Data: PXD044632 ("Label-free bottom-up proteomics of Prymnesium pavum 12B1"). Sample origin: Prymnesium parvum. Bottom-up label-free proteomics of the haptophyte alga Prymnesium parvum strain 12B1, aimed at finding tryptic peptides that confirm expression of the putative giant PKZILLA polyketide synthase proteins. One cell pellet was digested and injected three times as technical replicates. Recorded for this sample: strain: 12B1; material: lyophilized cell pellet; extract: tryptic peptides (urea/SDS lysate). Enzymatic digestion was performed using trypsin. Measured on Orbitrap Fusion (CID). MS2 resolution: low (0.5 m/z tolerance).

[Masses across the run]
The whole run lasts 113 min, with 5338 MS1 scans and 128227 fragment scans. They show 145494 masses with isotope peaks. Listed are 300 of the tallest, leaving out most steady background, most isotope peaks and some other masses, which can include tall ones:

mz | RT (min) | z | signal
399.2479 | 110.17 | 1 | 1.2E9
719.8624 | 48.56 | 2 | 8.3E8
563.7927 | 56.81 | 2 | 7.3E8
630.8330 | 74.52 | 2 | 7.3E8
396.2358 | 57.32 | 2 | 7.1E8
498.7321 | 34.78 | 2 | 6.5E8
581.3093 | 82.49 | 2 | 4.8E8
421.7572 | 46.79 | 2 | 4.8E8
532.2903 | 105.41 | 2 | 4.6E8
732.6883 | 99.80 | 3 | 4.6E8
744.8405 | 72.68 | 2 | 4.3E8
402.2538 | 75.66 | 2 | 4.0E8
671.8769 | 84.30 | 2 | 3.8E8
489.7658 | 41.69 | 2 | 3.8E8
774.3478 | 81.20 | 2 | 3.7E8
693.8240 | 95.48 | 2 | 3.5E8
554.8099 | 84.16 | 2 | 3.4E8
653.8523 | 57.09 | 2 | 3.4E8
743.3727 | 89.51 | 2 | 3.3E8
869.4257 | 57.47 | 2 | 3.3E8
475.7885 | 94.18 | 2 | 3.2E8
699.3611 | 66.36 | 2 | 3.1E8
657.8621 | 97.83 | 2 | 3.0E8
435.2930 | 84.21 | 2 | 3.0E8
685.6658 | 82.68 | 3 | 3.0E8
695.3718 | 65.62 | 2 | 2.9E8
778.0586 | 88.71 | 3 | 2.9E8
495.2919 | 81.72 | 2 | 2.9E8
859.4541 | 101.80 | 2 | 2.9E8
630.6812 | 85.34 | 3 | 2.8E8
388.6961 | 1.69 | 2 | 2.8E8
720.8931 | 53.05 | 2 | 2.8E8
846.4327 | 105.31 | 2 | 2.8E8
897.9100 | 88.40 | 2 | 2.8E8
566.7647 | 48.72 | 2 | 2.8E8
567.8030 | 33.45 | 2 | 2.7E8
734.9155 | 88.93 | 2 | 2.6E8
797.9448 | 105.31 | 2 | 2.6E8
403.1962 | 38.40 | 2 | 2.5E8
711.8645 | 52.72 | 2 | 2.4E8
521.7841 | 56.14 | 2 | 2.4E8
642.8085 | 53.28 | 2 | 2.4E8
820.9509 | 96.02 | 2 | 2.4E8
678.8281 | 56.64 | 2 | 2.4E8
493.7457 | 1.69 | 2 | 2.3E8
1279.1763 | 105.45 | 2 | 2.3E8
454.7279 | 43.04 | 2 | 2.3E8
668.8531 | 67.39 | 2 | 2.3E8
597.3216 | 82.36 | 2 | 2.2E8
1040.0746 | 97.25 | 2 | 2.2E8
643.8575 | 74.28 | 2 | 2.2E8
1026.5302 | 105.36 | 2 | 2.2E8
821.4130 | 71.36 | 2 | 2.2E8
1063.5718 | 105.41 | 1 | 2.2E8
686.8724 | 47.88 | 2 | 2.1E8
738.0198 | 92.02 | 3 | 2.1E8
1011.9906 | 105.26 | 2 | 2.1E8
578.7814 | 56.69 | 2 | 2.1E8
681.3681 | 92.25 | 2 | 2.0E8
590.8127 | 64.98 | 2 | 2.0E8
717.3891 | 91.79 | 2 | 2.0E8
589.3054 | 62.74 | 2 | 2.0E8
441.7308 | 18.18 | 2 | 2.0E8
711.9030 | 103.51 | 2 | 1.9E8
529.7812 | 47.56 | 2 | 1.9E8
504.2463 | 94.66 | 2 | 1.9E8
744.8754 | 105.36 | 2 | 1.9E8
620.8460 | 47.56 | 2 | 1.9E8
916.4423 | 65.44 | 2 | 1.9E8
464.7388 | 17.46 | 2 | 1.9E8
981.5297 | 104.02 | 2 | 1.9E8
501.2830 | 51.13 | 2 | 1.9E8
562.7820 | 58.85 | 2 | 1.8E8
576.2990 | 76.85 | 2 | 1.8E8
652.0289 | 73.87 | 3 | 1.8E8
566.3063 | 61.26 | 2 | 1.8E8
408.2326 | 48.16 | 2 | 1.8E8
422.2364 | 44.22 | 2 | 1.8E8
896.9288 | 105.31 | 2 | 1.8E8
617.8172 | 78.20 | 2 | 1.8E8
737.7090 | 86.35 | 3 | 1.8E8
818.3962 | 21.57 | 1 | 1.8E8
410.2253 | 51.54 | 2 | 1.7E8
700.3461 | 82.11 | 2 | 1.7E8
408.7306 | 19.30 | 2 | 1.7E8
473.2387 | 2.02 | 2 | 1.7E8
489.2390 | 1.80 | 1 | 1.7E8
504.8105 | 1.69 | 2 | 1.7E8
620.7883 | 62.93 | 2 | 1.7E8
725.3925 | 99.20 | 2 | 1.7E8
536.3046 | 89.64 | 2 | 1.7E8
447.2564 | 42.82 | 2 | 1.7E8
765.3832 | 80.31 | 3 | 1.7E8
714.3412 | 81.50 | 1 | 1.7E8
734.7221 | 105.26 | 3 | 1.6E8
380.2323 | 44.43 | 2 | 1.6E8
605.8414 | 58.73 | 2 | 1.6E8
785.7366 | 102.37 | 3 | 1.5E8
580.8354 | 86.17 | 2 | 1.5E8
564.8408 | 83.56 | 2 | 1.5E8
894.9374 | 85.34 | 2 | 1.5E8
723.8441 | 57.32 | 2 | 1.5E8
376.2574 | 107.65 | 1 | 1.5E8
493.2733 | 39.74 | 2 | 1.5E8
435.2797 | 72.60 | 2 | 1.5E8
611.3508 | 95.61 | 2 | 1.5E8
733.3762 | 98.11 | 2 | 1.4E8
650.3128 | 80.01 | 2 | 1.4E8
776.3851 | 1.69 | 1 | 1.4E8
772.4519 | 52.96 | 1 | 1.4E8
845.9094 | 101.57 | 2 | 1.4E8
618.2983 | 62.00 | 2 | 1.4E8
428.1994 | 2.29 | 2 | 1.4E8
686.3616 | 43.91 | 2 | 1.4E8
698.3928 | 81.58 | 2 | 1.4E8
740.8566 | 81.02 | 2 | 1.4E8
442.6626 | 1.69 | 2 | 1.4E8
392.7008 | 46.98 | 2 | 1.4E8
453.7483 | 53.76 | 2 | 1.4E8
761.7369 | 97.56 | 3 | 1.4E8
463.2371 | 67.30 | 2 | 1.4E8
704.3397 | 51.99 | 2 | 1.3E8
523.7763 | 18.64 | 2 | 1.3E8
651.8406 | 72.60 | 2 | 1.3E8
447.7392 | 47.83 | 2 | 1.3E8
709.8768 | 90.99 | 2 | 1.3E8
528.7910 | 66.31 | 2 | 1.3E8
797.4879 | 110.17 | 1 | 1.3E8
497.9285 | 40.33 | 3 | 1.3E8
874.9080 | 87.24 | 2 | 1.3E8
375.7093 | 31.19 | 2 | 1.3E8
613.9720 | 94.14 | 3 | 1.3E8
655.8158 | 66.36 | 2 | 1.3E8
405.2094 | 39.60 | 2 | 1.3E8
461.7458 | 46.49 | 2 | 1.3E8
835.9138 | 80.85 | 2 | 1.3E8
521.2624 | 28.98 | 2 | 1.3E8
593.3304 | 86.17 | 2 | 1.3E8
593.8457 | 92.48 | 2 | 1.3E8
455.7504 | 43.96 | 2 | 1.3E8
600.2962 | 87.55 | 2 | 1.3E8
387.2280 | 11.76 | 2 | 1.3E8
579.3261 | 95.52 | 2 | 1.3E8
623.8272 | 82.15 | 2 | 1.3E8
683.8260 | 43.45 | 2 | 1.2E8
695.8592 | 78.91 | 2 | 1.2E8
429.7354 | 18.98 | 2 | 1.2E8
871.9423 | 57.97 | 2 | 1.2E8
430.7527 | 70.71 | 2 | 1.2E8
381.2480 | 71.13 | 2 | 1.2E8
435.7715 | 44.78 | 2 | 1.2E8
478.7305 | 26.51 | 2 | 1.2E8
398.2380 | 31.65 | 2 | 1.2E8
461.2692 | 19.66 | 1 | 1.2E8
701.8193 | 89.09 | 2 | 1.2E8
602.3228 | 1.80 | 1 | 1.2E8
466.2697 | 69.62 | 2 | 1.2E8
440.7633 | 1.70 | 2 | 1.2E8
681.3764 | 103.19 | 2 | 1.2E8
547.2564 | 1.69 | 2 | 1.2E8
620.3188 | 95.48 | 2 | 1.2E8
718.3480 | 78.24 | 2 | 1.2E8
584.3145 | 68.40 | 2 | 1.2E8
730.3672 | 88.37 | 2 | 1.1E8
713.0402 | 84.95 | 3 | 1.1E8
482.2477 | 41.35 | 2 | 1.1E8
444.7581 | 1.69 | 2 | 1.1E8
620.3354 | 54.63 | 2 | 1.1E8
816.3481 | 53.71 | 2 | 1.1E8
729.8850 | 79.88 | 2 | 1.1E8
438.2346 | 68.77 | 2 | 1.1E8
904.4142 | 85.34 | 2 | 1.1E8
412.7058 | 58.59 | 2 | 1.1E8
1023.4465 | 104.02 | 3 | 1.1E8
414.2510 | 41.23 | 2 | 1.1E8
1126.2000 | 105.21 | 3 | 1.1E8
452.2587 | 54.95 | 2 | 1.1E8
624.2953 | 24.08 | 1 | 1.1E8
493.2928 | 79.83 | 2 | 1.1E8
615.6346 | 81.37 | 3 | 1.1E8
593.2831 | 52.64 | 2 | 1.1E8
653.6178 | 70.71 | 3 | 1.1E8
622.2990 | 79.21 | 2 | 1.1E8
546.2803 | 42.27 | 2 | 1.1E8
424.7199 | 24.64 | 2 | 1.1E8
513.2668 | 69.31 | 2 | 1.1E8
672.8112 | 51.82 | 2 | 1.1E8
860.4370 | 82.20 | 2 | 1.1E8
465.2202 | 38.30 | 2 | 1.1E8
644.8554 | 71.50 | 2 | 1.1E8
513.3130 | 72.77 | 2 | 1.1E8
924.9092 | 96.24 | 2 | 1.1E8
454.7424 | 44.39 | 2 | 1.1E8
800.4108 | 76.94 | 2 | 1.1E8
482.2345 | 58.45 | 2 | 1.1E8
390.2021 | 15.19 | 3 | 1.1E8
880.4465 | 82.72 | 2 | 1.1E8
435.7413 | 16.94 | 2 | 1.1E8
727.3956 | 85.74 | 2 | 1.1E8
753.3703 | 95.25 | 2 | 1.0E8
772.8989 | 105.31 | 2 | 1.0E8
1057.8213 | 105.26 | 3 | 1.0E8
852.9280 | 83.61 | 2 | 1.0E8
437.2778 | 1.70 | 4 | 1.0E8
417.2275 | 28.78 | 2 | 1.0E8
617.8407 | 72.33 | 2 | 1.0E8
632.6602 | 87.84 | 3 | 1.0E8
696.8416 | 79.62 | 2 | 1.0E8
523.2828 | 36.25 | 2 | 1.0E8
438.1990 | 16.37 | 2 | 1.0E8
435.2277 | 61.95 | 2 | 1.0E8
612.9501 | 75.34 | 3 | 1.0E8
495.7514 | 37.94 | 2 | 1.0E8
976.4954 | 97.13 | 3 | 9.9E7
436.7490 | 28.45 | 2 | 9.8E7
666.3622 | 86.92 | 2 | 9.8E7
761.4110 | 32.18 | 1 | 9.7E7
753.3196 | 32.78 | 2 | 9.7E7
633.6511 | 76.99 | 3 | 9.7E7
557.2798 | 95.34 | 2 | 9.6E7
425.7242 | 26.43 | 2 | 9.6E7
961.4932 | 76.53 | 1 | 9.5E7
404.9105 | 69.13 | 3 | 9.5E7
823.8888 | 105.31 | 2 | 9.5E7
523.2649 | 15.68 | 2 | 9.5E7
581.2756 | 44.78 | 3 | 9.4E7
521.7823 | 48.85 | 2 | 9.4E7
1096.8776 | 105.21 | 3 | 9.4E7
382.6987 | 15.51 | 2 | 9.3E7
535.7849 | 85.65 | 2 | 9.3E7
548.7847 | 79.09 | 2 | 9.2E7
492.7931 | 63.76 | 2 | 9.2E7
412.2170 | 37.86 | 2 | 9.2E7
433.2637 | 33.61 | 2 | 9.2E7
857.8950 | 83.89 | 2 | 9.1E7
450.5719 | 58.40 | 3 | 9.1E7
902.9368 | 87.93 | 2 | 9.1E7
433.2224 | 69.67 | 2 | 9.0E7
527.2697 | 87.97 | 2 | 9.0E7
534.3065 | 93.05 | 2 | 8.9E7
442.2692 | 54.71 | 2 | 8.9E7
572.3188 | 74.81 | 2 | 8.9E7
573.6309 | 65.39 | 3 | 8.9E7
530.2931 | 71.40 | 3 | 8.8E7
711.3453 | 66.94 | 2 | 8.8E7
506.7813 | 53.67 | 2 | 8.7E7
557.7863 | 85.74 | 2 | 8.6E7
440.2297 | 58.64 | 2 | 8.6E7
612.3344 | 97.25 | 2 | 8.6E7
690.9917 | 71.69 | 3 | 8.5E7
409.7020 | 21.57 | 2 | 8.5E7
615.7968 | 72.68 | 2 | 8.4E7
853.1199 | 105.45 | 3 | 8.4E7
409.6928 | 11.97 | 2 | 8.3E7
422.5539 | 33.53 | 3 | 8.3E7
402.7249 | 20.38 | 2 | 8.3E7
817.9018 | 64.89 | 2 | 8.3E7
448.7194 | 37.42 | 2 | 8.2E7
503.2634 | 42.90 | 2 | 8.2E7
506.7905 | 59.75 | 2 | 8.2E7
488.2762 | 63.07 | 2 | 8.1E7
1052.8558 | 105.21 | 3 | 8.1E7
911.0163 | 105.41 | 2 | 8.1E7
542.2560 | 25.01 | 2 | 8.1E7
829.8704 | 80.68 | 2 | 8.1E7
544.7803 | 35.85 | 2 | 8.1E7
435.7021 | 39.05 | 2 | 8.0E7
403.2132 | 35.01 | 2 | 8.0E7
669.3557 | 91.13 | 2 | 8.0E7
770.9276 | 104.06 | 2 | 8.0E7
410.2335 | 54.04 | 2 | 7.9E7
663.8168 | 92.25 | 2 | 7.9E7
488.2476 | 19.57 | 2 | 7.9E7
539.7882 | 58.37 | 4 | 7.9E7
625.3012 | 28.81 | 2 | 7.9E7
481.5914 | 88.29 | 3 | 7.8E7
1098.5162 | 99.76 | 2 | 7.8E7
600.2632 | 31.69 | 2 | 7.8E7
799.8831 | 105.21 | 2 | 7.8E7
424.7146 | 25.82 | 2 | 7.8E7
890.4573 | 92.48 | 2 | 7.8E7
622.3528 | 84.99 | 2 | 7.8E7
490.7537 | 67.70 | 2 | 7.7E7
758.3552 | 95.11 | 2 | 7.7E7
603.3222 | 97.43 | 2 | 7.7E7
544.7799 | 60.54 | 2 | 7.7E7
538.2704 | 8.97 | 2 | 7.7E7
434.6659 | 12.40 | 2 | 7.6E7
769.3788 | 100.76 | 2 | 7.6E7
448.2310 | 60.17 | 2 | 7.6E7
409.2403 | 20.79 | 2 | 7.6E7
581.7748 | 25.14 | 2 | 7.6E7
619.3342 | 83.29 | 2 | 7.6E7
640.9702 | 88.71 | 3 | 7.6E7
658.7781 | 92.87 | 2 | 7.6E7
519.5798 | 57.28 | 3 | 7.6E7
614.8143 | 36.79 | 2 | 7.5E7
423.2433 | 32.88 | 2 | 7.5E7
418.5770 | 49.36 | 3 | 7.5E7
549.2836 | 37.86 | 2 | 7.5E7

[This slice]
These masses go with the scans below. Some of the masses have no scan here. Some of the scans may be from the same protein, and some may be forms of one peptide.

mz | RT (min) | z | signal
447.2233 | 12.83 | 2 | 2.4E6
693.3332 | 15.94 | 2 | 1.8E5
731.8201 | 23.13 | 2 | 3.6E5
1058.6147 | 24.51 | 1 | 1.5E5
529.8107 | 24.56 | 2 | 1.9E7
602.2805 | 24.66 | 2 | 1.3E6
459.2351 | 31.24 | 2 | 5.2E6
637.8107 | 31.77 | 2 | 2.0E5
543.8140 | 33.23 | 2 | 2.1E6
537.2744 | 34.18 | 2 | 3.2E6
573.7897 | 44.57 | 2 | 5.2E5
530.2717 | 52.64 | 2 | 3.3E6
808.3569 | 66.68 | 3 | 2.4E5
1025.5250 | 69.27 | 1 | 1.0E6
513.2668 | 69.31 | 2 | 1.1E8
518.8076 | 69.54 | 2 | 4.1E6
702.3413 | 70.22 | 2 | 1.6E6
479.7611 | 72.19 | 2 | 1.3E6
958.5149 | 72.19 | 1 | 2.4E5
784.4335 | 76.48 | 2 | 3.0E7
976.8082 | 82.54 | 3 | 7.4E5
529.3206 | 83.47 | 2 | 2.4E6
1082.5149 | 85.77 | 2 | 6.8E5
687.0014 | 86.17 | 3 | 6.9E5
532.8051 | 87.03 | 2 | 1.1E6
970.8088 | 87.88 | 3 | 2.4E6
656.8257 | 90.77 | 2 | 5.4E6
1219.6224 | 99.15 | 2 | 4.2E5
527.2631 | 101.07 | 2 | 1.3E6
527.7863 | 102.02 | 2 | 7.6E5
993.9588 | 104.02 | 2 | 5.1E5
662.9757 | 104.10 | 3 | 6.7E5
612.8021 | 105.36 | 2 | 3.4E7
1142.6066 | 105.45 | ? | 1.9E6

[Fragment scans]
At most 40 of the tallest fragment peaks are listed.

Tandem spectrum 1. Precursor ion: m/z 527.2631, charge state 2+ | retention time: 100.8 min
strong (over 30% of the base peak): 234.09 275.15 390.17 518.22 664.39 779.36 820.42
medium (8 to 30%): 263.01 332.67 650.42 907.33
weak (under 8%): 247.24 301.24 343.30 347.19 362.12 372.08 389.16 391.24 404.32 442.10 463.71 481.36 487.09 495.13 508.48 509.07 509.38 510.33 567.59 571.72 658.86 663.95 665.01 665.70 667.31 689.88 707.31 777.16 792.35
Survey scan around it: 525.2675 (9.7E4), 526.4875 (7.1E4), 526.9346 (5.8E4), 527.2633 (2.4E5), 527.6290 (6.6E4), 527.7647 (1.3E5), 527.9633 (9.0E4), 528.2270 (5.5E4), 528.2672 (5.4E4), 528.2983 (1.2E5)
Putative IDs:
1) [Formyl]-VFDPYGLSK [0.90]
Protein: Uncharacterized protein (AB1Y20_000587, A0AB34K9H1)
Assignments: 664.39 -> y6; 779.36 -> y7; 518.22 -> precursor-H2O^2+; 390.17 -> b3; 820.42 -> b7; 234.09 -> y2; 275.15 -> b2; 332.67 -> y6^2+; 907.33 -> b8; 650.42 -> b5; 463.71 -> y8^2+; 372.08 -> b3-H2O; 404.32 -> y4; 707.31 -> b6; 362.12 -> a3; 347.19 -> y3; 391.24 -> b3 13C; 487.09 -> b4; 792.35 -> a7; 247.24 -> a2

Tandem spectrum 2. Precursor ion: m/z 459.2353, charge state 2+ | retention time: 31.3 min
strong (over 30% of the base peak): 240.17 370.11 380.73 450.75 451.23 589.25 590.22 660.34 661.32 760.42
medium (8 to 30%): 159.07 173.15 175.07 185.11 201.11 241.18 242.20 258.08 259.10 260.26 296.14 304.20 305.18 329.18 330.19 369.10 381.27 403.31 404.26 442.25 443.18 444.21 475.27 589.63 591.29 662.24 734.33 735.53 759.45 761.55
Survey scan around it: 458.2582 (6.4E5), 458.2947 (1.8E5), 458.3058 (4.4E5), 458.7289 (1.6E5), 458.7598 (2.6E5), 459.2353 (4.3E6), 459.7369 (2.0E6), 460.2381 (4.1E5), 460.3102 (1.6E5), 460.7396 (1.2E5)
Putative IDs:
1) ASVADAVER [0.99]
Protein: CBS domain-containing protein (AB1Y20_022594, A0AB34JGP7)
Assignments: 240.17 -> b3-H2O; 660.34 -> y6; 589.25 -> y5; 329.18 -> b4; 444.21 -> b5; 159.07 -> b2; 175.07 -> y1; 258.08 -> b3; 304.20 -> y2; 403.31 -> y3; 759.45 -> y7

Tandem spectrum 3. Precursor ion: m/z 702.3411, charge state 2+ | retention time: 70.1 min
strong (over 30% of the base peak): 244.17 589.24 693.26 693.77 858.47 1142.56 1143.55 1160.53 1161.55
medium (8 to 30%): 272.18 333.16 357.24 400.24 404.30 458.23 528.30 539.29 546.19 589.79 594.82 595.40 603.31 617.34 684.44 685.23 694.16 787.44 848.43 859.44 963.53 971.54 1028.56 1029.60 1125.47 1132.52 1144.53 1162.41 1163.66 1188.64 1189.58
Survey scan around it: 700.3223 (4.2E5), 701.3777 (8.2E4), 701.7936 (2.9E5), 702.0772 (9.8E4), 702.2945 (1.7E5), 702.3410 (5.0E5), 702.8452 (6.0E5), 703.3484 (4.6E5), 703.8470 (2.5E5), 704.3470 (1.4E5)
Putative IDs:
1) NTC[Carbamidomethyl]GLADDVTIPK [0.99]
Protein: Cathepsin X (AB1Y20_023508, A0AB34JGK4)
Assignments: 1160.53 -> b11; 244.17 -> y2; 693.77 -> precursor-H2O^2+; 1142.56 -> b11-H2O; 858.47 -> y8; 1161.55 -> b11 13C; 1143.55 -> b11-H2O 13C; 546.19 -> b5; 1028.56 -> y10; 859.44 -> y8 13C; 787.44 -> y7; 594.82 -> y11^2+; 1188.64 -> y11; 1132.52 -> a11; 458.23 -> y4; 1029.60 -> y10 13C; 528.30 -> b5-H2O; 617.34 -> b6; 357.24 -> y3; 971.54 -> y9; 539.29 -> y5-H2O

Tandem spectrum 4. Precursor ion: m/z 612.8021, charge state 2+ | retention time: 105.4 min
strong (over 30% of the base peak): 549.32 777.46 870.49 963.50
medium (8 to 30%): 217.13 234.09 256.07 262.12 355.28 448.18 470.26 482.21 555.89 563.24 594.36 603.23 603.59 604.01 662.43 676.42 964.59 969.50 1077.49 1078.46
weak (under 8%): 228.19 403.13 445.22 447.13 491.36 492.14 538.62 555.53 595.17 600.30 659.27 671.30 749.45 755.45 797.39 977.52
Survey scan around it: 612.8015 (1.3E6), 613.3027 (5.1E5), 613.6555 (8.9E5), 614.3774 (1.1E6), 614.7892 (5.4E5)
Putative IDs:
1) NFWDLPGFTK [0.99]
Protein: Uncharacterized protein (AB1Y20_000587, A0AB34K9H1)
Assignments: 963.50 -> y8; 777.46 -> y7; 549.32 -> y5; 448.18 -> b3; 234.09 -> a2; 262.12 -> b2; 604.01 -> precursor-H2O^2+; 676.42 -> b5; 662.43 -> y6; 563.24 -> b4; 964.59 -> y8 13C; 1078.46 -> b9; 555.89 -> y9^2+; 482.21 -> y8^2+; 977.52 -> b8; 659.27 -> b5-NH3; 755.45 -> b6-H2O

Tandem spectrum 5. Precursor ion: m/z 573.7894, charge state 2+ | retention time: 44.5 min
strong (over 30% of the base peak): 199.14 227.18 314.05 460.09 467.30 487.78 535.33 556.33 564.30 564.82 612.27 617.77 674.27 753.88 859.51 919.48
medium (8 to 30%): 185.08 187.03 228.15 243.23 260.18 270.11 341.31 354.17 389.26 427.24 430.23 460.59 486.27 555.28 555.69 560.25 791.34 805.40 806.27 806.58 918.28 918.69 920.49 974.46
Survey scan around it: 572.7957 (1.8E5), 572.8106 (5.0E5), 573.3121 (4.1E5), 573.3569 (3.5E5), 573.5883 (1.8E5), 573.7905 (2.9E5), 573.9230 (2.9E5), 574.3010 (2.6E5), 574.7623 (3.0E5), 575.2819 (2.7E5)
Putative IDs:
1) ATDPLNPQYK [0.65]
Protein: Uncharacterized protein (AB1Y20_021822, A0AB34JKH8), if the peptide is right
Assignments: 564.82 -> precursor-H2O^2+; 487.78 -> y8^2+; 859.51 -> y7; 535.33 -> y4; 612.27 -> b6; 974.46 -> y8; 270.11 -> b3-H2O; 260.18 -> a3; 430.23 -> y7^2+

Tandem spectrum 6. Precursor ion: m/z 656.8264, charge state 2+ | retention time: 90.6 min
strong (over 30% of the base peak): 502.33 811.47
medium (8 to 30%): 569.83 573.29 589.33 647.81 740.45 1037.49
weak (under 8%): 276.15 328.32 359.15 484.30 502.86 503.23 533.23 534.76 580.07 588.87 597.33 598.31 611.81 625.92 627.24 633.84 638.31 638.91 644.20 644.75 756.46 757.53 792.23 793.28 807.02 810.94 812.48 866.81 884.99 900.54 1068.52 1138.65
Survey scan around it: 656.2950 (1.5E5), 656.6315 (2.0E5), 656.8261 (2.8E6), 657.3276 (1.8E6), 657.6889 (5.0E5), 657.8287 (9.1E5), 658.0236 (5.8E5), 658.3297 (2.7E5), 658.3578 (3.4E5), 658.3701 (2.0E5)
Putative IDs:
1) DINHFLAPETGV [0.99]
Protein: CBS domain-containing protein (AB1Y20_022594, A0AB34JGP7)
Assignments: 811.47 -> b7; 502.33 -> y5; 647.81 -> precursor-H2O^2+; 740.45 -> b6; 573.29 -> y6; 569.83 -> b10^2+; 1037.49 -> b9; 589.33 -> b11-H2O^2+; 598.31 -> b11^2+; 276.15 -> y3; 1138.65 -> b10; 484.30 -> y5-H2O; 812.48 -> b7 13C

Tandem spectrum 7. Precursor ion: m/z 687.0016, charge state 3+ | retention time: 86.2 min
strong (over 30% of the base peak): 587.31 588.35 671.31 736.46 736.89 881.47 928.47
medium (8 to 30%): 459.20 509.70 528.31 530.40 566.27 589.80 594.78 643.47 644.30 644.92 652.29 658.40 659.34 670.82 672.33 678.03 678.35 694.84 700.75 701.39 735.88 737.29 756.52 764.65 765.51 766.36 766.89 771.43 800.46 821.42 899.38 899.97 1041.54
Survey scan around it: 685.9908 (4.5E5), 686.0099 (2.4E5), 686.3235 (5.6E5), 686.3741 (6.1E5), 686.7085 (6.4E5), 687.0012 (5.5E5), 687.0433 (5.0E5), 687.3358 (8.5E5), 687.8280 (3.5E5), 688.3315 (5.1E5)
Putative IDs:
1) [Acetyl]-MERPDPLHLGDIDGAQPR [0.99]
Protein: Uncharacterized protein (AB1Y20_021822, A0AB34JKH8)
Assignments: 671.31 -> b5; 928.47 -> y9; 881.47 -> b7; 1041.54 -> y10; 528.31 -> y5; 459.20 -> b3; 566.27 -> b9^2+; 694.84 -> y13^2+; 589.80 -> y11^2+; 652.29 -> b11^2+; 756.52 -> y7; 594.78 -> b10^2+; 672.33 -> b5 13C; 766.36 -> b13^2+; 821.42 -> b15-H2O^2+; 643.47 -> y6 or b11-H2O^2+

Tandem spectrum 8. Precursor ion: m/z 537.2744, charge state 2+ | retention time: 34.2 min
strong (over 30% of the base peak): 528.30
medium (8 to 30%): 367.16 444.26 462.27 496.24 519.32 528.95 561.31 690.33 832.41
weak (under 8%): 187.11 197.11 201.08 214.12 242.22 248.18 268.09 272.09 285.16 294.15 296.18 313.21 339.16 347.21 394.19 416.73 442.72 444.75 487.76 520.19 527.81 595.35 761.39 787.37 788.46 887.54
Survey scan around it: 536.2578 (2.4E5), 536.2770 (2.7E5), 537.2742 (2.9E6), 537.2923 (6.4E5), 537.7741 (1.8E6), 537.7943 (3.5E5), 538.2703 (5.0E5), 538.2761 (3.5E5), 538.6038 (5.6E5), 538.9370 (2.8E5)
Putative IDs:
1) QLAAEVDAEK [0.99]
Protein: PDZ domain-containing protein (AB1Y20_020239, A0AB34JUI5)
Assignments: 528.30 -> precursor-H2O^2+; 444.26 -> y4-H2O; 690.33 -> y6; 561.31 -> y5; 496.24 -> b5-NH3; 367.16 -> b4-NH3; 462.27 -> y4; 832.41 -> y8; 761.39 -> y7; 296.18 -> b3-NH3; 595.35 -> b6-NH3; 416.73 -> y8^2+; 242.22 -> b2; 272.09 -> y5-H2O^2+; 313.21 -> b3; 347.21 -> y3

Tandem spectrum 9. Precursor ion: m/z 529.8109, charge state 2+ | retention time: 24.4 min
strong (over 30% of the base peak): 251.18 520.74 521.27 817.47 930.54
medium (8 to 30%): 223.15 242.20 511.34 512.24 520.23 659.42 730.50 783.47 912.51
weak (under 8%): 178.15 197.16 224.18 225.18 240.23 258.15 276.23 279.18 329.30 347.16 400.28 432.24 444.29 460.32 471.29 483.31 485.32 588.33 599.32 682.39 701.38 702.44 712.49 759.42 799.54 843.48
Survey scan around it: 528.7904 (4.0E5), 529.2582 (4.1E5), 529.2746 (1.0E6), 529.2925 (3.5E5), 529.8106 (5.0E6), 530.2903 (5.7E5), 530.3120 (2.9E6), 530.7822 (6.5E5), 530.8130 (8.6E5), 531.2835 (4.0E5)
Putative IDs:
1) KLSAAQLAEK [0.99]
Protein: Uncharacterized protein (AB1Y20_000587, A0AB34K9H1)
Assignments: 817.47 -> y8; 930.54 -> y9; 521.27 -> precursor-H2O^2+; 912.51 -> b9; 242.20 -> b2; 730.50 -> y7; 783.47 -> b8; 659.42 -> y6; 225.18 -> b2-NH3; 347.16 -> y3; 400.28 -> b4; 588.33 -> y5; 276.23 -> y2; 460.32 -> y4; 799.54 -> y8-H2O; 258.15 -> y2-H2O; 599.32 -> b6; 471.29 -> b5

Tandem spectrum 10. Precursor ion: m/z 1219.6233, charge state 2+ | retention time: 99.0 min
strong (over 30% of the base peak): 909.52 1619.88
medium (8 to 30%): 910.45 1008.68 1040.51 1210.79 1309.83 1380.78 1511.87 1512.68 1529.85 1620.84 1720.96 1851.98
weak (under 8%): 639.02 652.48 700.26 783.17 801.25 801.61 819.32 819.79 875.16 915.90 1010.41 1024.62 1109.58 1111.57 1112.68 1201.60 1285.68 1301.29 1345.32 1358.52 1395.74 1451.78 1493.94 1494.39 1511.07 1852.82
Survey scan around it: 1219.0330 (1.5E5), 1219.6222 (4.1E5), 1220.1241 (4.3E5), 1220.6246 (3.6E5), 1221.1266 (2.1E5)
Putative IDs:
1) TSVADIMTPAAAVTTVPSSYTVQK [0.90]
Protein: CBS domain-containing protein (AB1Y20_022594, A0AB34JGP7)
Assignments: 909.52 -> y8; 1619.88 -> y16; 1620.84 -> y16 13C; 1511.87 -> b16-H2O; 1380.78 -> y13; 910.45 -> y8 13C; 1529.85 -> b16; 1720.96 -> y17; 1512.68 -> b16-H2O 13C; 1309.83 -> y12; 1008.68 -> y9; 1851.98 -> y18; 1040.51 -> b11-H2O; 1109.58 -> y10; 819.32 -> b8; 1852.82 -> y18 13C; 1111.57 -> b12-H2O; 1451.78 -> y14; 700.26 -> b7-H2O

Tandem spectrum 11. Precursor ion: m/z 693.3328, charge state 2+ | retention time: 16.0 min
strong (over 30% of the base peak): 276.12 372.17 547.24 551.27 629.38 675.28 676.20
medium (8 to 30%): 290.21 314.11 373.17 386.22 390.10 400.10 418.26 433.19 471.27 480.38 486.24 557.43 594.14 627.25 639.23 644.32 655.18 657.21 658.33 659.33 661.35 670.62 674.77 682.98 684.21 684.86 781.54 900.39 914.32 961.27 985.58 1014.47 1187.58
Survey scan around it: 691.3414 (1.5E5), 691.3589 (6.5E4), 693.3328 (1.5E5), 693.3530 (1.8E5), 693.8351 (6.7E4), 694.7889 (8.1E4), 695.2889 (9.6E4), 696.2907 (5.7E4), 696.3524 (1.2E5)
Putative IDs:
1) VVDSANNEANPQK [0.99]
Protein: Kinesin motor domain-containing protein (AB1Y20_021614, A0AB34JLR0)
Assignments: 372.17 -> y3; 557.43 -> y5; 684.21 -> precursor-H2O^2+; 1014.47 -> b10; 914.32 -> y8; 486.24 -> y4; 1187.58 -> y11; 314.11 -> b3; 900.39 -> b9; 985.58 -> y9

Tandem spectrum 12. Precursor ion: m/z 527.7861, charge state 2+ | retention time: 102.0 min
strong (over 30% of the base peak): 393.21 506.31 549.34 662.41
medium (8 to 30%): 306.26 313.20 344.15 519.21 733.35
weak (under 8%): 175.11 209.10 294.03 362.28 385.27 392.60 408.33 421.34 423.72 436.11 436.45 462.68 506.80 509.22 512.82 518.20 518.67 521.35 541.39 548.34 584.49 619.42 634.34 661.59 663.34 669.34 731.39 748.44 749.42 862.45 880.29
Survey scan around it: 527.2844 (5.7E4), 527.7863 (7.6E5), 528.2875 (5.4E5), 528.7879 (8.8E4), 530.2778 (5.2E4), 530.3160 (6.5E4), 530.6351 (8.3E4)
Putative IDs:
1) [Gln->pyro-Glu]-QPINIISMR [0.99]
Protein: CBS domain-containing protein (AB1Y20_022594, A0AB34JGP7)
Assignments: 393.21 -> y3; 662.41 -> b6; 549.34 -> b5; 506.31 -> y4; 306.26 -> y2; 733.35 -> y6; 619.42 -> y5; 175.11 -> y1; 749.42 -> b7; 436.11 -> b4; 423.72 -> y7^2+; 862.45 -> b8-H2O; 521.35 -> a5; 408.33 -> a4; 663.34 -> b6 13C; 209.10 -> b2; 731.39 -> b7-H2O

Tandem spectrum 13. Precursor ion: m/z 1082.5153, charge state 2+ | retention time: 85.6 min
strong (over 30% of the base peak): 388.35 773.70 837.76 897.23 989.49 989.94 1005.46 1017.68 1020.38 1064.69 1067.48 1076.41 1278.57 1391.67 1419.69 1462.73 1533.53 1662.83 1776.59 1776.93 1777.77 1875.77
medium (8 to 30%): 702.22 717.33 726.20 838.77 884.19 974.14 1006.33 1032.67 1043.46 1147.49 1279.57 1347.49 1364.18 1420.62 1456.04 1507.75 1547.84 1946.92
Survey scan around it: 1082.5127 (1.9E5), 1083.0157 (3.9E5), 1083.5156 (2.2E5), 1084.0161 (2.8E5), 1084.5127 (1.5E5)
Putative IDs:
1) ADRDEASPYAAMLAAQDVAAK [0.99]
Protein: 40S ribosomal protein S14 (AB1Y20_021180, A0AB34JHK8)
Assignments: 1462.73 -> b14; 388.35 -> y4; 1419.69 -> y14; 1017.68 -> y10; 1777.77 -> b17 13C; 989.94 -> y19^2+; 1776.93 -> b17; 1391.67 -> b13; 1005.46 -> b9; 1533.53 -> b15; 773.70 -> y8; 1278.57 -> b12; 1076.41 -> b10; 1875.77 -> b18; 1279.57 -> b12 13C; 702.22 -> y7; 1147.49 -> b11; 1420.62 -> y14 13C; 1006.33 -> b9 13C; 1946.92 -> b19; 974.14 -> b19^2+; 717.33 -> a7

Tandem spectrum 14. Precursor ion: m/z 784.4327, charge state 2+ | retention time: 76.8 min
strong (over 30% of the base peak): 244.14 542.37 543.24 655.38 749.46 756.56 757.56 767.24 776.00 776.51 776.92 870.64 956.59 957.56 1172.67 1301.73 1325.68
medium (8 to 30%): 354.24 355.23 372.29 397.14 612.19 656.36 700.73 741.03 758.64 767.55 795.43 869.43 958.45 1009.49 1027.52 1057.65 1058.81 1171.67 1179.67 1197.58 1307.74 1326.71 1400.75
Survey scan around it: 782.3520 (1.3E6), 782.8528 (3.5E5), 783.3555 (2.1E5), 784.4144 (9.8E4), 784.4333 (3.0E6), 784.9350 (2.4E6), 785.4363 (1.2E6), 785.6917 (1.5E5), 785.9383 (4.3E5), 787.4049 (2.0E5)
Putative IDs:
1) APVENTSLTLGLQPK [0.99]
Protein: 40S ribosomal protein S14 (AB1Y20_021180, A0AB34JHK8)
Assignments: 542.37 -> y5; 956.59 -> y9; 756.56 -> y7; 543.24 -> y5 13C; 655.38 -> y6; 244.14 -> y2; 372.29 -> y3; 354.24 -> y3-H2O; 795.43 -> b8-NH3; 397.14 -> b4; 869.43 -> y8; 700.73 -> y13^2+; 1171.67 -> y11; 656.36 -> y6 13C; 1307.74 -> b13-NH3; 1009.49 -> b10-NH3; 1057.65 -> y10; 1179.67 -> b12-NH3; 612.19 -> b6

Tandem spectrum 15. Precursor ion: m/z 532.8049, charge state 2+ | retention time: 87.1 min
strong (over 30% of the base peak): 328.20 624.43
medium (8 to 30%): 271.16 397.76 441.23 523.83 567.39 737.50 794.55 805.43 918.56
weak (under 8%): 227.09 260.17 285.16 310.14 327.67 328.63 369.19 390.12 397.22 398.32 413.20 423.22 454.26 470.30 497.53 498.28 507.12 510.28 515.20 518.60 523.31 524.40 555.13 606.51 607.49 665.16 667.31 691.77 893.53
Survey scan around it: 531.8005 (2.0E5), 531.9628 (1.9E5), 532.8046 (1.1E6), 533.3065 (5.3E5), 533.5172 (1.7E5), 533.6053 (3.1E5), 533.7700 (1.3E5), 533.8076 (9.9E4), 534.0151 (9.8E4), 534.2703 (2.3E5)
Putative IDs:
1) [Formyl]-ELGIGGLHIK [0.90]
Protein: 40S ribosomal protein S14 (AB1Y20_021180, A0AB34JHK8)
Assignments: 624.43 -> y6; 328.20 -> b3; 523.83 -> precursor-H2O^2+; 441.23 -> b4; 567.39 -> y5; 794.55 -> y8; 737.50 -> y7; 271.16 -> b2; 397.76 -> y8^2+; 918.56 -> b9; 805.43 -> b8; 397.22 -> y3; 454.26 -> y9^2+; 413.20 -> a4; 260.17 -> y2; 510.28 -> y4; 470.30 -> a5; 369.19 -> y7^2+; 423.22 -> b4-H2O; 498.28 -> b5; 310.14 -> b3-H2O

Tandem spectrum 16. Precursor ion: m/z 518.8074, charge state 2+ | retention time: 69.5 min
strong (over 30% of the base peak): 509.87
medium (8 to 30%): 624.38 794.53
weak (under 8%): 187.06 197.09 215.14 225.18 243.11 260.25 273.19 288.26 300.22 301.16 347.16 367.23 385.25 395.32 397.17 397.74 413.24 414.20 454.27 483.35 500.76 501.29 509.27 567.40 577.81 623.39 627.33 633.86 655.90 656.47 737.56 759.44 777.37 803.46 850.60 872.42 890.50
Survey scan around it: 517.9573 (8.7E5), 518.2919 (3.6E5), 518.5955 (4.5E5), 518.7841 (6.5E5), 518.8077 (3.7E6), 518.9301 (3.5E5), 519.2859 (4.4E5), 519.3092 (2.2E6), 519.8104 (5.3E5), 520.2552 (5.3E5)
Compared with scan 15, the neutral mass is about 27.99 Da lighter. Shared peaks include scan 15's y2, y5, y6, y8 and y8^2+. Moved by the same mass: scan 15's b2 to 243.11, b3 to 300.22, b4 to 413.24, b9 to 890.50.
Putative IDs:
1) ELGIGGLHIK [0.99]
Protein: 40S ribosomal protein S14 (AB1Y20_021180, A0AB34JHK8)
Assignments: 509.87 -> precursor-H2O^2+; 624.38 -> y6; 794.53 -> y8; 623.39 -> b7-NH3; 397.74 -> y8^2+; 215.14 -> a2; 890.50 -> b9; 385.25 -> a4; 243.11 -> b2; 413.24 -> b4; 260.25 -> y2; 300.22 -> b3; 567.40 -> y5; 509.27 -> b6-H2O; 225.18 -> b2-H2O; 395.32 -> b4-H2O; 759.44 -> b8-H2O

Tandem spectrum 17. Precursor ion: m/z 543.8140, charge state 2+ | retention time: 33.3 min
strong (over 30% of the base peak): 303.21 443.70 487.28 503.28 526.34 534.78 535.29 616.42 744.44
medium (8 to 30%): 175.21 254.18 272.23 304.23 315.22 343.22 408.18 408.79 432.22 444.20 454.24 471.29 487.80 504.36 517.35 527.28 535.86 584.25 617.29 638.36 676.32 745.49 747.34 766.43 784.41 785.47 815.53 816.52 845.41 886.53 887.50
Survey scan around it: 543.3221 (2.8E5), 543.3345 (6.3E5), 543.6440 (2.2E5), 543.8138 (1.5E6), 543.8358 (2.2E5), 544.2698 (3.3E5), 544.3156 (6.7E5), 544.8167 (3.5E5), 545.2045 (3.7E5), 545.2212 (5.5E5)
Putative IDs:
1) LSAAQLAEKR [0.99]
Protein: Uncharacterized protein (AB1Y20_000587, A0AB34K9H1)
Assignments: 303.21 -> y2; 535.29 -> precursor-H2O^2+; 503.28 -> y4; 487.28 -> y9^2+; 616.42 -> y5; 744.44 -> y6; 443.70 -> y8^2+; 175.21 -> y1; 432.22 -> y3; 815.53 -> y7; 254.18 -> b3-H2O; 886.53 -> y8; 784.41 -> b8; 617.29 -> y5 13C; 471.29 -> b5; 745.49 -> y6 13C; 887.50 -> y8 13C; 408.18 -> y7^2+; 343.22 -> b4; 504.36 -> y4 13C; 272.23 -> b3; 766.43 -> b8-H2O; 816.52 -> y7 13C; 315.22 -> a4; 638.36 -> b7-NH3; 454.24 -> b5-NH3; 584.25 -> b6

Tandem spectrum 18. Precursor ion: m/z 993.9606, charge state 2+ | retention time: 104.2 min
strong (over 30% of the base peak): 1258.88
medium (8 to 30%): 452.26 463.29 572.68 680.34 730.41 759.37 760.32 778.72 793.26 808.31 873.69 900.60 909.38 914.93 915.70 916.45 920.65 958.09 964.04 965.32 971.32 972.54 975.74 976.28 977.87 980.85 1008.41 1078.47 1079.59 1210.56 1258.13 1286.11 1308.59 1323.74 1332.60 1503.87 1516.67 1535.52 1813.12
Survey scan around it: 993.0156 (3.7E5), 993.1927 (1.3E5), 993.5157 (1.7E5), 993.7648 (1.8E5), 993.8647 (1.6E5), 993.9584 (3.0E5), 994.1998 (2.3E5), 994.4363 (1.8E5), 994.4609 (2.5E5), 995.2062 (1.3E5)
Putative IDs:
1) ELDLYNC[Carbamidomethyl]AVTQVENYR [0.99]
Protein: Dynein assembly factor 1, axonemal homolog (AB1Y20_003176, A0AB34JD29)
Assignments: 909.38 -> y7; 680.34 -> y5; 1079.59 -> y9; 1516.67 -> y12; 1078.47 -> b9; 452.26 -> y3; 730.41 -> b6-H2O; 808.31 -> y6; 920.65 -> y15-H2O^2+; 1008.41 -> y8

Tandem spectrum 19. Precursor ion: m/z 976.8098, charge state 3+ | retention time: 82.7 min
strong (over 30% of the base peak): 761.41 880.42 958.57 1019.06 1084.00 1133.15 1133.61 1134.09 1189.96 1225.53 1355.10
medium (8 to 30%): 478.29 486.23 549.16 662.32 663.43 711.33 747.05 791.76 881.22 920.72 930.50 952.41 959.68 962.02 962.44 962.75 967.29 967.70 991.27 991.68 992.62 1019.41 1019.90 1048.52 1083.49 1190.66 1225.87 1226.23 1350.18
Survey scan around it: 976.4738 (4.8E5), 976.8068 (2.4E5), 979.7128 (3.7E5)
Putative IDs:
1) AM[Oxidation]MQAIVENPSLASTYRPTSVTC[Carbamidomethyl]VQR selected as M+2 [0.65]
2) AMM[Oxidation]QAIVENPSLASTYRPTSVTC[Carbamidomethyl]VQR selected as M+2 [0.10]
3) AM[Oxidation]MQAIVEN[Deamidated]PSLASTYRPTSVTC[Carbamidomethyl]VQR selected as M+1 [0.10]
Protein: CBS domain-containing protein (AB1Y20_022594, A0AB34JGP7)
Assignments (top candidate): 1189.96 -> y21^2+; 1084.00 -> y19^2+; 1355.10 -> y24^2+; 1225.53 -> y22^2+; 1019.06 -> y18^2+; 761.41 -> b7; 962.02 -> y17^2+; 662.32 -> b6; 549.16 -> b5; 478.29 -> b4

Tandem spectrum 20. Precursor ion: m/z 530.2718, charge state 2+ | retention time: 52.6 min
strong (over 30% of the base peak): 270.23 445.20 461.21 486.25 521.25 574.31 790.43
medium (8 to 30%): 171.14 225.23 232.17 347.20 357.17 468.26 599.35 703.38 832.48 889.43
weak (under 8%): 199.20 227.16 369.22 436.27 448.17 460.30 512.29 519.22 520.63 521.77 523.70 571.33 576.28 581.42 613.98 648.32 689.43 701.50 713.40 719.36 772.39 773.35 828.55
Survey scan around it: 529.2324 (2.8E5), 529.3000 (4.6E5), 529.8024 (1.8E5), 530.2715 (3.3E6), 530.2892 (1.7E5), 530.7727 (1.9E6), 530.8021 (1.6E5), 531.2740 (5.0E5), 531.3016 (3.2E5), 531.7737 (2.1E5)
Putative IDs:
1) GLGELEGAASR [0.35]
2) VADAAADASLR [0.30]
Different peptides fit this precursor.
Protein: Kinesin motor domain-containing protein (AB1Y20_014310, A0AB34IDY2), if the peptide is right
Assignments (top candidate): 461.21 -> y5; 445.20 -> y9^2+; 521.25 -> precursor-H2O^2+; 703.38 -> y7; 599.35 -> b6; 889.43 -> y9; 832.48 -> y8; 357.17 -> b4; 171.14 -> b2; 571.33 -> a6; 436.27 -> y9-H2O^2+; 581.42 -> b6-H2O

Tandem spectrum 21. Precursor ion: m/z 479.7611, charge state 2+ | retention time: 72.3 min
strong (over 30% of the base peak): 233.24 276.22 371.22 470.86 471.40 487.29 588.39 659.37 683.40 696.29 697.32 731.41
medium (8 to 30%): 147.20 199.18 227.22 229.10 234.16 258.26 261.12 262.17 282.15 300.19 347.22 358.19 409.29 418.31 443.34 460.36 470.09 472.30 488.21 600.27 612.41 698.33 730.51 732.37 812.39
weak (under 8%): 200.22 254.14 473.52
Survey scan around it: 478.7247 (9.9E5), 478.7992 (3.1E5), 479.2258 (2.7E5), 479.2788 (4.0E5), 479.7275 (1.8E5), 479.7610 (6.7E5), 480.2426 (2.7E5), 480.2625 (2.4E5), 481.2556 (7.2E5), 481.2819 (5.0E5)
Against scan 9, this peptide measures about 100.10 Da lighter. The peaks in common include that scan's y2, y3, y4, y5, y6 and y7. Shifted by that mass: that scan's b4 to 300.19 (b3 here), b5 to 371.22 (b4 here), b8 to 683.40 (b7 here), b9 to 812.39 (b8 here).
Putative IDs:
1) [Formyl]-LSAAQLAEK [0.90]
Protein: Uncharacterized protein (AB1Y20_000587, A0AB34K9H1)
Assignments: 470.86 -> precursor-H2O^2+; 659.37 -> y6; 276.22 -> y2; 683.40 -> b7; 371.22 -> b4; 588.39 -> y5; 300.19 -> b3; 347.22 -> y3; 812.39 -> b8; 282.15 -> b3-H2O; 612.41 -> b6; 730.51 -> y7; 460.36 -> y4; 409.29 -> y8^2+; 258.26 -> y2-H2O; 229.10 -> b2; 147.20 -> y1

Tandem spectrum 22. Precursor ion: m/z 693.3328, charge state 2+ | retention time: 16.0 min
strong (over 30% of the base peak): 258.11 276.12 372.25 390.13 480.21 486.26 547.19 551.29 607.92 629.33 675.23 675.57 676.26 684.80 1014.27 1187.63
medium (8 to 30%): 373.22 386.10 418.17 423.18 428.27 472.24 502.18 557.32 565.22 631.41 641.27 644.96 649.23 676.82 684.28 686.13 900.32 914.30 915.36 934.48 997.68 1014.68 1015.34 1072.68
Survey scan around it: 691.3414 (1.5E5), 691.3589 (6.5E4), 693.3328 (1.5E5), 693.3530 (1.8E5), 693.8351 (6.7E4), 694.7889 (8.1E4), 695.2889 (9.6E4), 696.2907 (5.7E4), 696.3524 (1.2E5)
The same precursor as scan 11 and at about the same time. Shared peaks include that scan's b9, b10, y3, y4, y5, y8 and y11.
Putative IDs:
1) VVDSANNEANPQK [0.99]
Protein: Kinesin motor domain-containing protein (AB1Y20_021614, A0AB34JLR0)
Assignments: 372.25 -> y3; 486.26 -> y4; 1014.27 -> b10; 1187.63 -> y11; 684.28 -> precursor-H2O^2+; 472.24 -> b5; 557.32 -> y5; 900.32 -> b9; 686.13 -> y6; 914.30 -> y8; 1072.68 -> y10

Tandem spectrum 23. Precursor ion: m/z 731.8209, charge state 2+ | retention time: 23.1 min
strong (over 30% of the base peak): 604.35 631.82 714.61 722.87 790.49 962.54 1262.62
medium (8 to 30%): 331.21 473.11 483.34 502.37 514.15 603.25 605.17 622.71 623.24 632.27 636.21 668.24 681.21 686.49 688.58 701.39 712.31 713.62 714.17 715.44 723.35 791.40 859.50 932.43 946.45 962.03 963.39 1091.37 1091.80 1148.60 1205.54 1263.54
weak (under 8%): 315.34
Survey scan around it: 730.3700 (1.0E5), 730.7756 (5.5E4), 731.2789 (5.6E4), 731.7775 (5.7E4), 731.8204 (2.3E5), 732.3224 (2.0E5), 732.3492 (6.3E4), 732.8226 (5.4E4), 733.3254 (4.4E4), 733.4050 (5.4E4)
Putative IDs:
1) TVGGGEGDGESGEGVR [0.99]
Protein: Deubiquitinating enzyme MINDY-3/4 conserved domain-containing protein (AB1Y20_010498, A0AB34IS42)
Assignments: 631.82 -> y14^2+; 722.87 -> precursor-H2O^2+; 1262.62 -> y14; 790.49 -> y8; 962.54 -> y10; 604.35 -> y6; 331.21 -> y3; 1263.54 -> y14 13C; 791.40 -> y8 13C; 963.39 -> y10 13C; 1148.60 -> y12; 603.25 -> y13^2+; 483.34 -> b6-H2O; 712.31 -> b9-H2O; 605.17 -> y6 13C; 1205.54 -> y13; 859.50 -> b10; 946.45 -> b11; 315.34 -> b4

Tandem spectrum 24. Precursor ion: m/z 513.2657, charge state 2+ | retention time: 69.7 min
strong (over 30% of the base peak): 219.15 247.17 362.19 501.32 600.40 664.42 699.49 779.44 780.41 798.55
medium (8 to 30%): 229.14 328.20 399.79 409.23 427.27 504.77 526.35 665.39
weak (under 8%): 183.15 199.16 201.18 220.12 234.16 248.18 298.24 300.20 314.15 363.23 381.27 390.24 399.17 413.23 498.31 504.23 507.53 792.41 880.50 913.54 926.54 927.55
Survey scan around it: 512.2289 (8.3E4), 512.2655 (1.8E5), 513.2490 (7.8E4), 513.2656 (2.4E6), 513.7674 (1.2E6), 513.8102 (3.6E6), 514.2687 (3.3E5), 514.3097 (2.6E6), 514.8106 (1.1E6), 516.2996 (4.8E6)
Relative to scan 1, the neutral mass is about 27.99 Da lighter. Shared peaks include that scan's y2, y6 and y7. Moved by the same mass: that scan's b2 to 247.17, b3 to 362.19, b7 to 792.41.
Putative IDs:
1) VFDPYGLSK [0.98]
Protein: Uncharacterized protein (AB1Y20_000587, A0AB34K9H1)
Assignments: 779.44 -> y7; 780.41 -> y7 13C; 664.42 -> y6; 219.15 -> a2; 247.17 -> b2; 362.19 -> b3; 229.14 -> b2-H2O; 665.39 -> y6 13C; 381.27 -> y7-H2O^2+; 926.54 -> y8; 792.41 -> b7; 363.23 -> b3 13C; 927.55 -> y8 13C; 234.16 -> y2; 390.24 -> y7^2+

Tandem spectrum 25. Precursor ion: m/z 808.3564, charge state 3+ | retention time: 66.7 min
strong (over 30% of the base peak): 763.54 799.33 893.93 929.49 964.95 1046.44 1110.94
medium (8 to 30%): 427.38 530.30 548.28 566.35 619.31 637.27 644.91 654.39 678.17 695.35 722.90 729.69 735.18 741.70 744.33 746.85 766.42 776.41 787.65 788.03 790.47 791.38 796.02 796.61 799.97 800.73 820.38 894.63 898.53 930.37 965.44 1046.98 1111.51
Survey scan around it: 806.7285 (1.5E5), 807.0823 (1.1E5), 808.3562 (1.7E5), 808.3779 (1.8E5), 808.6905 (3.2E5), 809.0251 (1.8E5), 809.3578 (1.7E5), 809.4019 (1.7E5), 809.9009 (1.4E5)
Putative IDs:
1) TTEYAAFNSNQDIDGAAPNHMR [0.90]
Protein: Uncharacterized protein (AB1Y20_021822, A0AB34JKH8)
Assignments: 929.49 -> y17^2+; 893.93 -> y16^2+; 1110.94 -> y20^2+; 1046.44 -> y19^2+; 763.54 -> y14^2+; 964.95 -> y18^2+; 820.38 -> y15^2+; 796.61 -> y7; 654.39 -> y5; 637.27 -> b6; 548.28 -> b5-H2O; 766.42 -> b7-H2O; 566.35 -> b5; 619.31 -> b6-H2O; 427.38 -> y8^2+; 898.53 -> b8

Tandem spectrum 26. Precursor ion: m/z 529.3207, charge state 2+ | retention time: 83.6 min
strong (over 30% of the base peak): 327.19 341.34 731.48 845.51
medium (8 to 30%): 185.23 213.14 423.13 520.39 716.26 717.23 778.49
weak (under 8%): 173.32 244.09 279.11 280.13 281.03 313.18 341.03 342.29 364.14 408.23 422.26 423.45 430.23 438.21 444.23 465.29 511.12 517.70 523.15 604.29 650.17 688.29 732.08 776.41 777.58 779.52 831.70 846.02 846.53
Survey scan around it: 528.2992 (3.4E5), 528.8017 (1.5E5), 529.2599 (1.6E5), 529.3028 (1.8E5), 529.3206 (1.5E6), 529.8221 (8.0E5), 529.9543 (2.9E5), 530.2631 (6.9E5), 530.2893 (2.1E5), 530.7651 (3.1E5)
Putative IDs: no peptide assigned

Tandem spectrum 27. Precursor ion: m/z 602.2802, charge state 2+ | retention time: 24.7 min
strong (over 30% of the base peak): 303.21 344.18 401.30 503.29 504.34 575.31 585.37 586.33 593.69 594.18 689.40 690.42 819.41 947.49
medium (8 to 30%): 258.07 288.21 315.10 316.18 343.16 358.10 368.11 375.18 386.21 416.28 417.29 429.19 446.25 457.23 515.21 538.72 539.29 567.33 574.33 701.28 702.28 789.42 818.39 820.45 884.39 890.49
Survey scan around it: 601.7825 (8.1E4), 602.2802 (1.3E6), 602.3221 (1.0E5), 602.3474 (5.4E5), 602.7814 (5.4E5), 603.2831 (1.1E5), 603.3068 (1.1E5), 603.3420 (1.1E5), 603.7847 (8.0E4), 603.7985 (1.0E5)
Putative IDs:
1) AGEGAEDASIQR [0.99]
Protein: Late endosomal/lysosomal adaptor and MAPK and MTOR activator 5 (AB1Y20_008511, A0AB34ITR2)
Assignments: 689.40 -> y6; 503.29 -> y4; 303.21 -> y2; 574.33 -> y5; 818.39 -> y7; 416.28 -> y3; 315.10 -> b4; 358.10 -> a5; 258.07 -> b3; 386.21 -> b5; 368.11 -> b5-H2O; 701.28 -> b8; 515.21 -> b6

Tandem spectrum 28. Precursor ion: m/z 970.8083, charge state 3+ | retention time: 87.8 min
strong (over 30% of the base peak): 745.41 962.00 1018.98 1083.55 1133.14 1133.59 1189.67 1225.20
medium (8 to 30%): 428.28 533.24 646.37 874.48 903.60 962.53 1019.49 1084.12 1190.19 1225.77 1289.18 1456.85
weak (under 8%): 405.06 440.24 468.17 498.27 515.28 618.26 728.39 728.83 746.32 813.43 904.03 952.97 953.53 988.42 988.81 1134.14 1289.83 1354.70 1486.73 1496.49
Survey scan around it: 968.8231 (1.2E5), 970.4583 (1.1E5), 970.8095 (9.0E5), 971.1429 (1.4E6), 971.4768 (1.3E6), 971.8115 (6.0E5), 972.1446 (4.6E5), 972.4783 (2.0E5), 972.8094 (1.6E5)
Putative IDs:
1) AMMQAIVENPSLASTYRPTSVTC[Carbamidomethyl]VQR [0.90]
Protein: CBS domain-containing protein (AB1Y20_022594, A0AB34JGP7)
Assignments: 1133.14 -> y20^2+; 1083.55 -> y19^2+; 1189.67 -> y21^2+; 1018.98 -> y18^2+; 962.00 -> y17^2+; 1225.20 -> y22^2+; 745.41 -> b7; 646.37 -> b6; 874.48 -> b8; 903.60 -> y24^3+; 533.24 -> b5; 1289.18 -> y23^2+; 952.97 -> y17-H2O^2+; 728.39 -> b7-NH3; 515.28 -> b5-H2O; 813.43 -> y14^2+; 988.42 -> b9; 1354.70 -> y24^2+; 746.32 -> b7 13C; 618.26 -> a6

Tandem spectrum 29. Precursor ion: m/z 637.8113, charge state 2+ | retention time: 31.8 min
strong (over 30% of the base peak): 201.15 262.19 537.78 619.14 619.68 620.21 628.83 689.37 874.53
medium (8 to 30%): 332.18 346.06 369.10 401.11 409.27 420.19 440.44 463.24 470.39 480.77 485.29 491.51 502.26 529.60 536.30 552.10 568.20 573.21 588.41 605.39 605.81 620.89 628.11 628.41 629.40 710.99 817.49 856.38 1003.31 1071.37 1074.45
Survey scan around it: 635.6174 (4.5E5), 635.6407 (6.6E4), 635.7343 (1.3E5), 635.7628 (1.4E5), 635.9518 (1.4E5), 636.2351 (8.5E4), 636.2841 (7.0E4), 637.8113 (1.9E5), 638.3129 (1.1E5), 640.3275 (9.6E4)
Putative IDs:
1) AEAEGGATLEAAGK [0.99]
Protein: Uncharacterized protein (AB1Y20_010254, A0AB34K6V8)
Assignments: 628.83 -> precursor-H2O^2+; 874.53 -> y10; 537.78 -> y12^2+; 201.15 -> b2; 689.37 -> y7; 1003.31 -> y11; 1074.45 -> y12; 502.26 -> y11^2+; 568.20 -> b7-H2O; 817.49 -> y9; 401.11 -> b4; 588.41 -> y6; 346.06 -> y4; 856.38 -> y10-H2O; 1071.37 -> b12; 409.27 -> y9^2+

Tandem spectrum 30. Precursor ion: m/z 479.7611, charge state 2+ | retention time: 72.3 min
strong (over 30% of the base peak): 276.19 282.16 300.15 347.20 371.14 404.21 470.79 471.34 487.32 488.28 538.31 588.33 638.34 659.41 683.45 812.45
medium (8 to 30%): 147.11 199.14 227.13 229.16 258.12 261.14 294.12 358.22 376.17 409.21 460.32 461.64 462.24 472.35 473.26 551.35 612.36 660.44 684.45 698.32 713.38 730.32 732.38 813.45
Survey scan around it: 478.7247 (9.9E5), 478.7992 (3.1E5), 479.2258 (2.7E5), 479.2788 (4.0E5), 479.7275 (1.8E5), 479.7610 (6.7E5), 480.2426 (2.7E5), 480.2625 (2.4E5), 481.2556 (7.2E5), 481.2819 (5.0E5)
The same precursor as scan 21 and at about the same time. Shared peaks include scan 21's y1, y2, y3, y4, y5, y6, y7 and y8^2+.
Putative IDs:
1) [Formyl]-LSAAQLAEK [0.90]
Protein: Uncharacterized protein (AB1Y20_000587, A0AB34K9H1)
Assignments: 470.79 -> precursor-H2O^2+; 276.19 -> y2; 371.14 -> b4; 659.41 -> y6; 683.45 -> b7; 300.15 -> b3; 812.45 -> b8; 588.33 -> y5; 282.16 -> b3-H2O; 347.20 -> y3; 660.44 -> y6 13C; 684.45 -> b7 13C; 460.32 -> y4; 409.21 -> y8^2+; 612.36 -> b6; 258.12 -> y2-H2O; 813.45 -> b8 13C; 147.11 -> y1; 713.38 -> y7-NH3; 730.32 -> y7; 229.16 -> b2

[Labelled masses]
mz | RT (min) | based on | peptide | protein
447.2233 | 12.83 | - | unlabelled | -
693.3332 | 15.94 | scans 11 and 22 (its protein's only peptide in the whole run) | VVDSANNEANPQK | Kinesin motor domain-containing protein (A0AB34JLR0) (rests on one peptide)
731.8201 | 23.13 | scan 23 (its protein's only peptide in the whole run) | TVGGGEGDGESGEGVR | Deubiquitinating enzyme MINDY-3/4 conserved domain-containing protein (A0AB34IS42) (rests on one peptide)
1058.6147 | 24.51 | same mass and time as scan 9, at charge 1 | KLSAAQLAEK | Uncharacterized protein (A0AB34K9H1)
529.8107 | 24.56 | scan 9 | KLSAAQLAEK | Uncharacterized protein (A0AB34K9H1)
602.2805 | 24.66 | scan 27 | AGEGAEDASIQR | Late endosomal/lysosomal adaptor and MAPK and MTOR activator 5 (A0AB34ITR2)
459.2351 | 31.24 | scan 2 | ASVADAVER | CBS domain-containing protein (A0AB34JGP7)
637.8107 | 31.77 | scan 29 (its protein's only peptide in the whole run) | AEAEGGATLEAAGK | Uncharacterized protein (A0AB34K6V8) (rests on one peptide)
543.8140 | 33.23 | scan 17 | LSAAQLAEKR | Uncharacterized protein (A0AB34K9H1)
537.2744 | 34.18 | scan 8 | QLAAEVDAEK | PDZ domain-containing protein (A0AB34JUI5)
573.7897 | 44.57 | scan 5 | ATDPLNPQYK (uncertain) | Uncharacterized protein (A0AB34JKH8), if the peptide is right
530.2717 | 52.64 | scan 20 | GLGELEGAASR (only a guess) | Kinesin motor domain-containing protein (A0AB34IDY2), if the peptide is right
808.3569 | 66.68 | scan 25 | TTEYAAFNSNQDIDGAAPNHMR | Uncharacterized protein (A0AB34JKH8)
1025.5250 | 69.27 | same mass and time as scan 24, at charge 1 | VFDPYGLSK | Uncharacterized protein (A0AB34K9H1)
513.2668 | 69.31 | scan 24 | VFDPYGLSK | Uncharacterized protein (A0AB34K9H1)
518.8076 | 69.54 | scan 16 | ELGIGGLHIK | 40S ribosomal protein S14 (A0AB34JHK8)
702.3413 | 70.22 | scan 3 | NTC[Carbamidomethyl]GLADDVTIPK | Cathepsin X (A0AB34JGK4)
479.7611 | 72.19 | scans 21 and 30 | [Formyl]-LSAAQLAEK | Uncharacterized protein (A0AB34K9H1)
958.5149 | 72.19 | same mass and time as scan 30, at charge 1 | [Formyl]-LSAAQLAEK | Uncharacterized protein (A0AB34K9H1)
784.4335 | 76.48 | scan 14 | APVENTSLTLGLQPK | 40S ribosomal protein S14 (A0AB34JHK8)
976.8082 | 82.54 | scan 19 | AM[Oxidation]MQAIVENPSLASTYRPTSVTC[Carbamidomethyl]VQR selected as M+2 (modification uncertain) | CBS domain-containing protein (A0AB34JGP7)
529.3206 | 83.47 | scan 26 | unlabelled | -
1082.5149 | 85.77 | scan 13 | ADRDEASPYAAMLAAQDVAAK | 40S ribosomal protein S14 (A0AB34JHK8)
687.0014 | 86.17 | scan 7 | [Acetyl]-MERPDPLHLGDIDGAQPR | Uncharacterized protein (A0AB34JKH8)
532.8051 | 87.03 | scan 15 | [Formyl]-ELGIGGLHIK | 40S ribosomal protein S14 (A0AB34JHK8)
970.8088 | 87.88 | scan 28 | AMMQAIVENPSLASTYRPTSVTC[Carbamidomethyl]VQR | CBS domain-containing protein (A0AB34JGP7)
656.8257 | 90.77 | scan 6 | DINHFLAPETGV | CBS domain-containing protein (A0AB34JGP7)
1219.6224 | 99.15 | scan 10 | TSVADIMTPAAAVTTVPSSYTVQK | CBS domain-containing protein (A0AB34JGP7)
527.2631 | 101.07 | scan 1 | [Formyl]-VFDPYGLSK | Uncharacterized protein (A0AB34K9H1)
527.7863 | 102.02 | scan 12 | [Gln->pyro-Glu]-QPINIISMR | CBS domain-containing protein (A0AB34JGP7)
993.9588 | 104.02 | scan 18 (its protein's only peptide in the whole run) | ELDLYNC[Carbamidomethyl]AVTQVENYR | Dynein assembly factor 1, axonemal homolog (A0AB34JD29) (rests on one peptide)
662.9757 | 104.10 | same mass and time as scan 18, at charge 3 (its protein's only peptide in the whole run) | ELDLYNC[Carbamidomethyl]AVTQVENYR | Dynein assembly factor 1, axonemal homolog (A0AB34JD29) (rests on one peptide)
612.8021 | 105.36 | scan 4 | NFWDLPGFTK | Uncharacterized protein (A0AB34K9H1)
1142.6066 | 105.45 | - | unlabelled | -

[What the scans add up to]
- Scans 1, 4, 9, 17, 21, 24 and 30: 5 peptides of Uncharacterized protein (AB1Y20_000587, A0AB34K9H1). These scans cover residues 45-53 and 159-179 of its 227 residues.
- Scans 2, 6, 10, 12, 19 and 28: 5 peptides of CBS domain-containing protein (AB1Y20_022594, A0AB34JGP7). These scans cover residues 77-100, 178-186, 248-273 and 299-319 of its 319 residues.
- Scans 7 and 25: 2 peptides of Uncharacterized protein (AB1Y20_021822, A0AB34JKH8). These scans cover residues 1-18 and 24-45 of its 304 residues. Scan 5 may belong here too.
- Scans 13, 14, 15 and 16: 3 peptides of 40S ribosomal protein S14 (AB1Y20_021180, A0AB34JHK8). These scans cover residues 8-22, 64-84 and 87-96 of its 151 residues.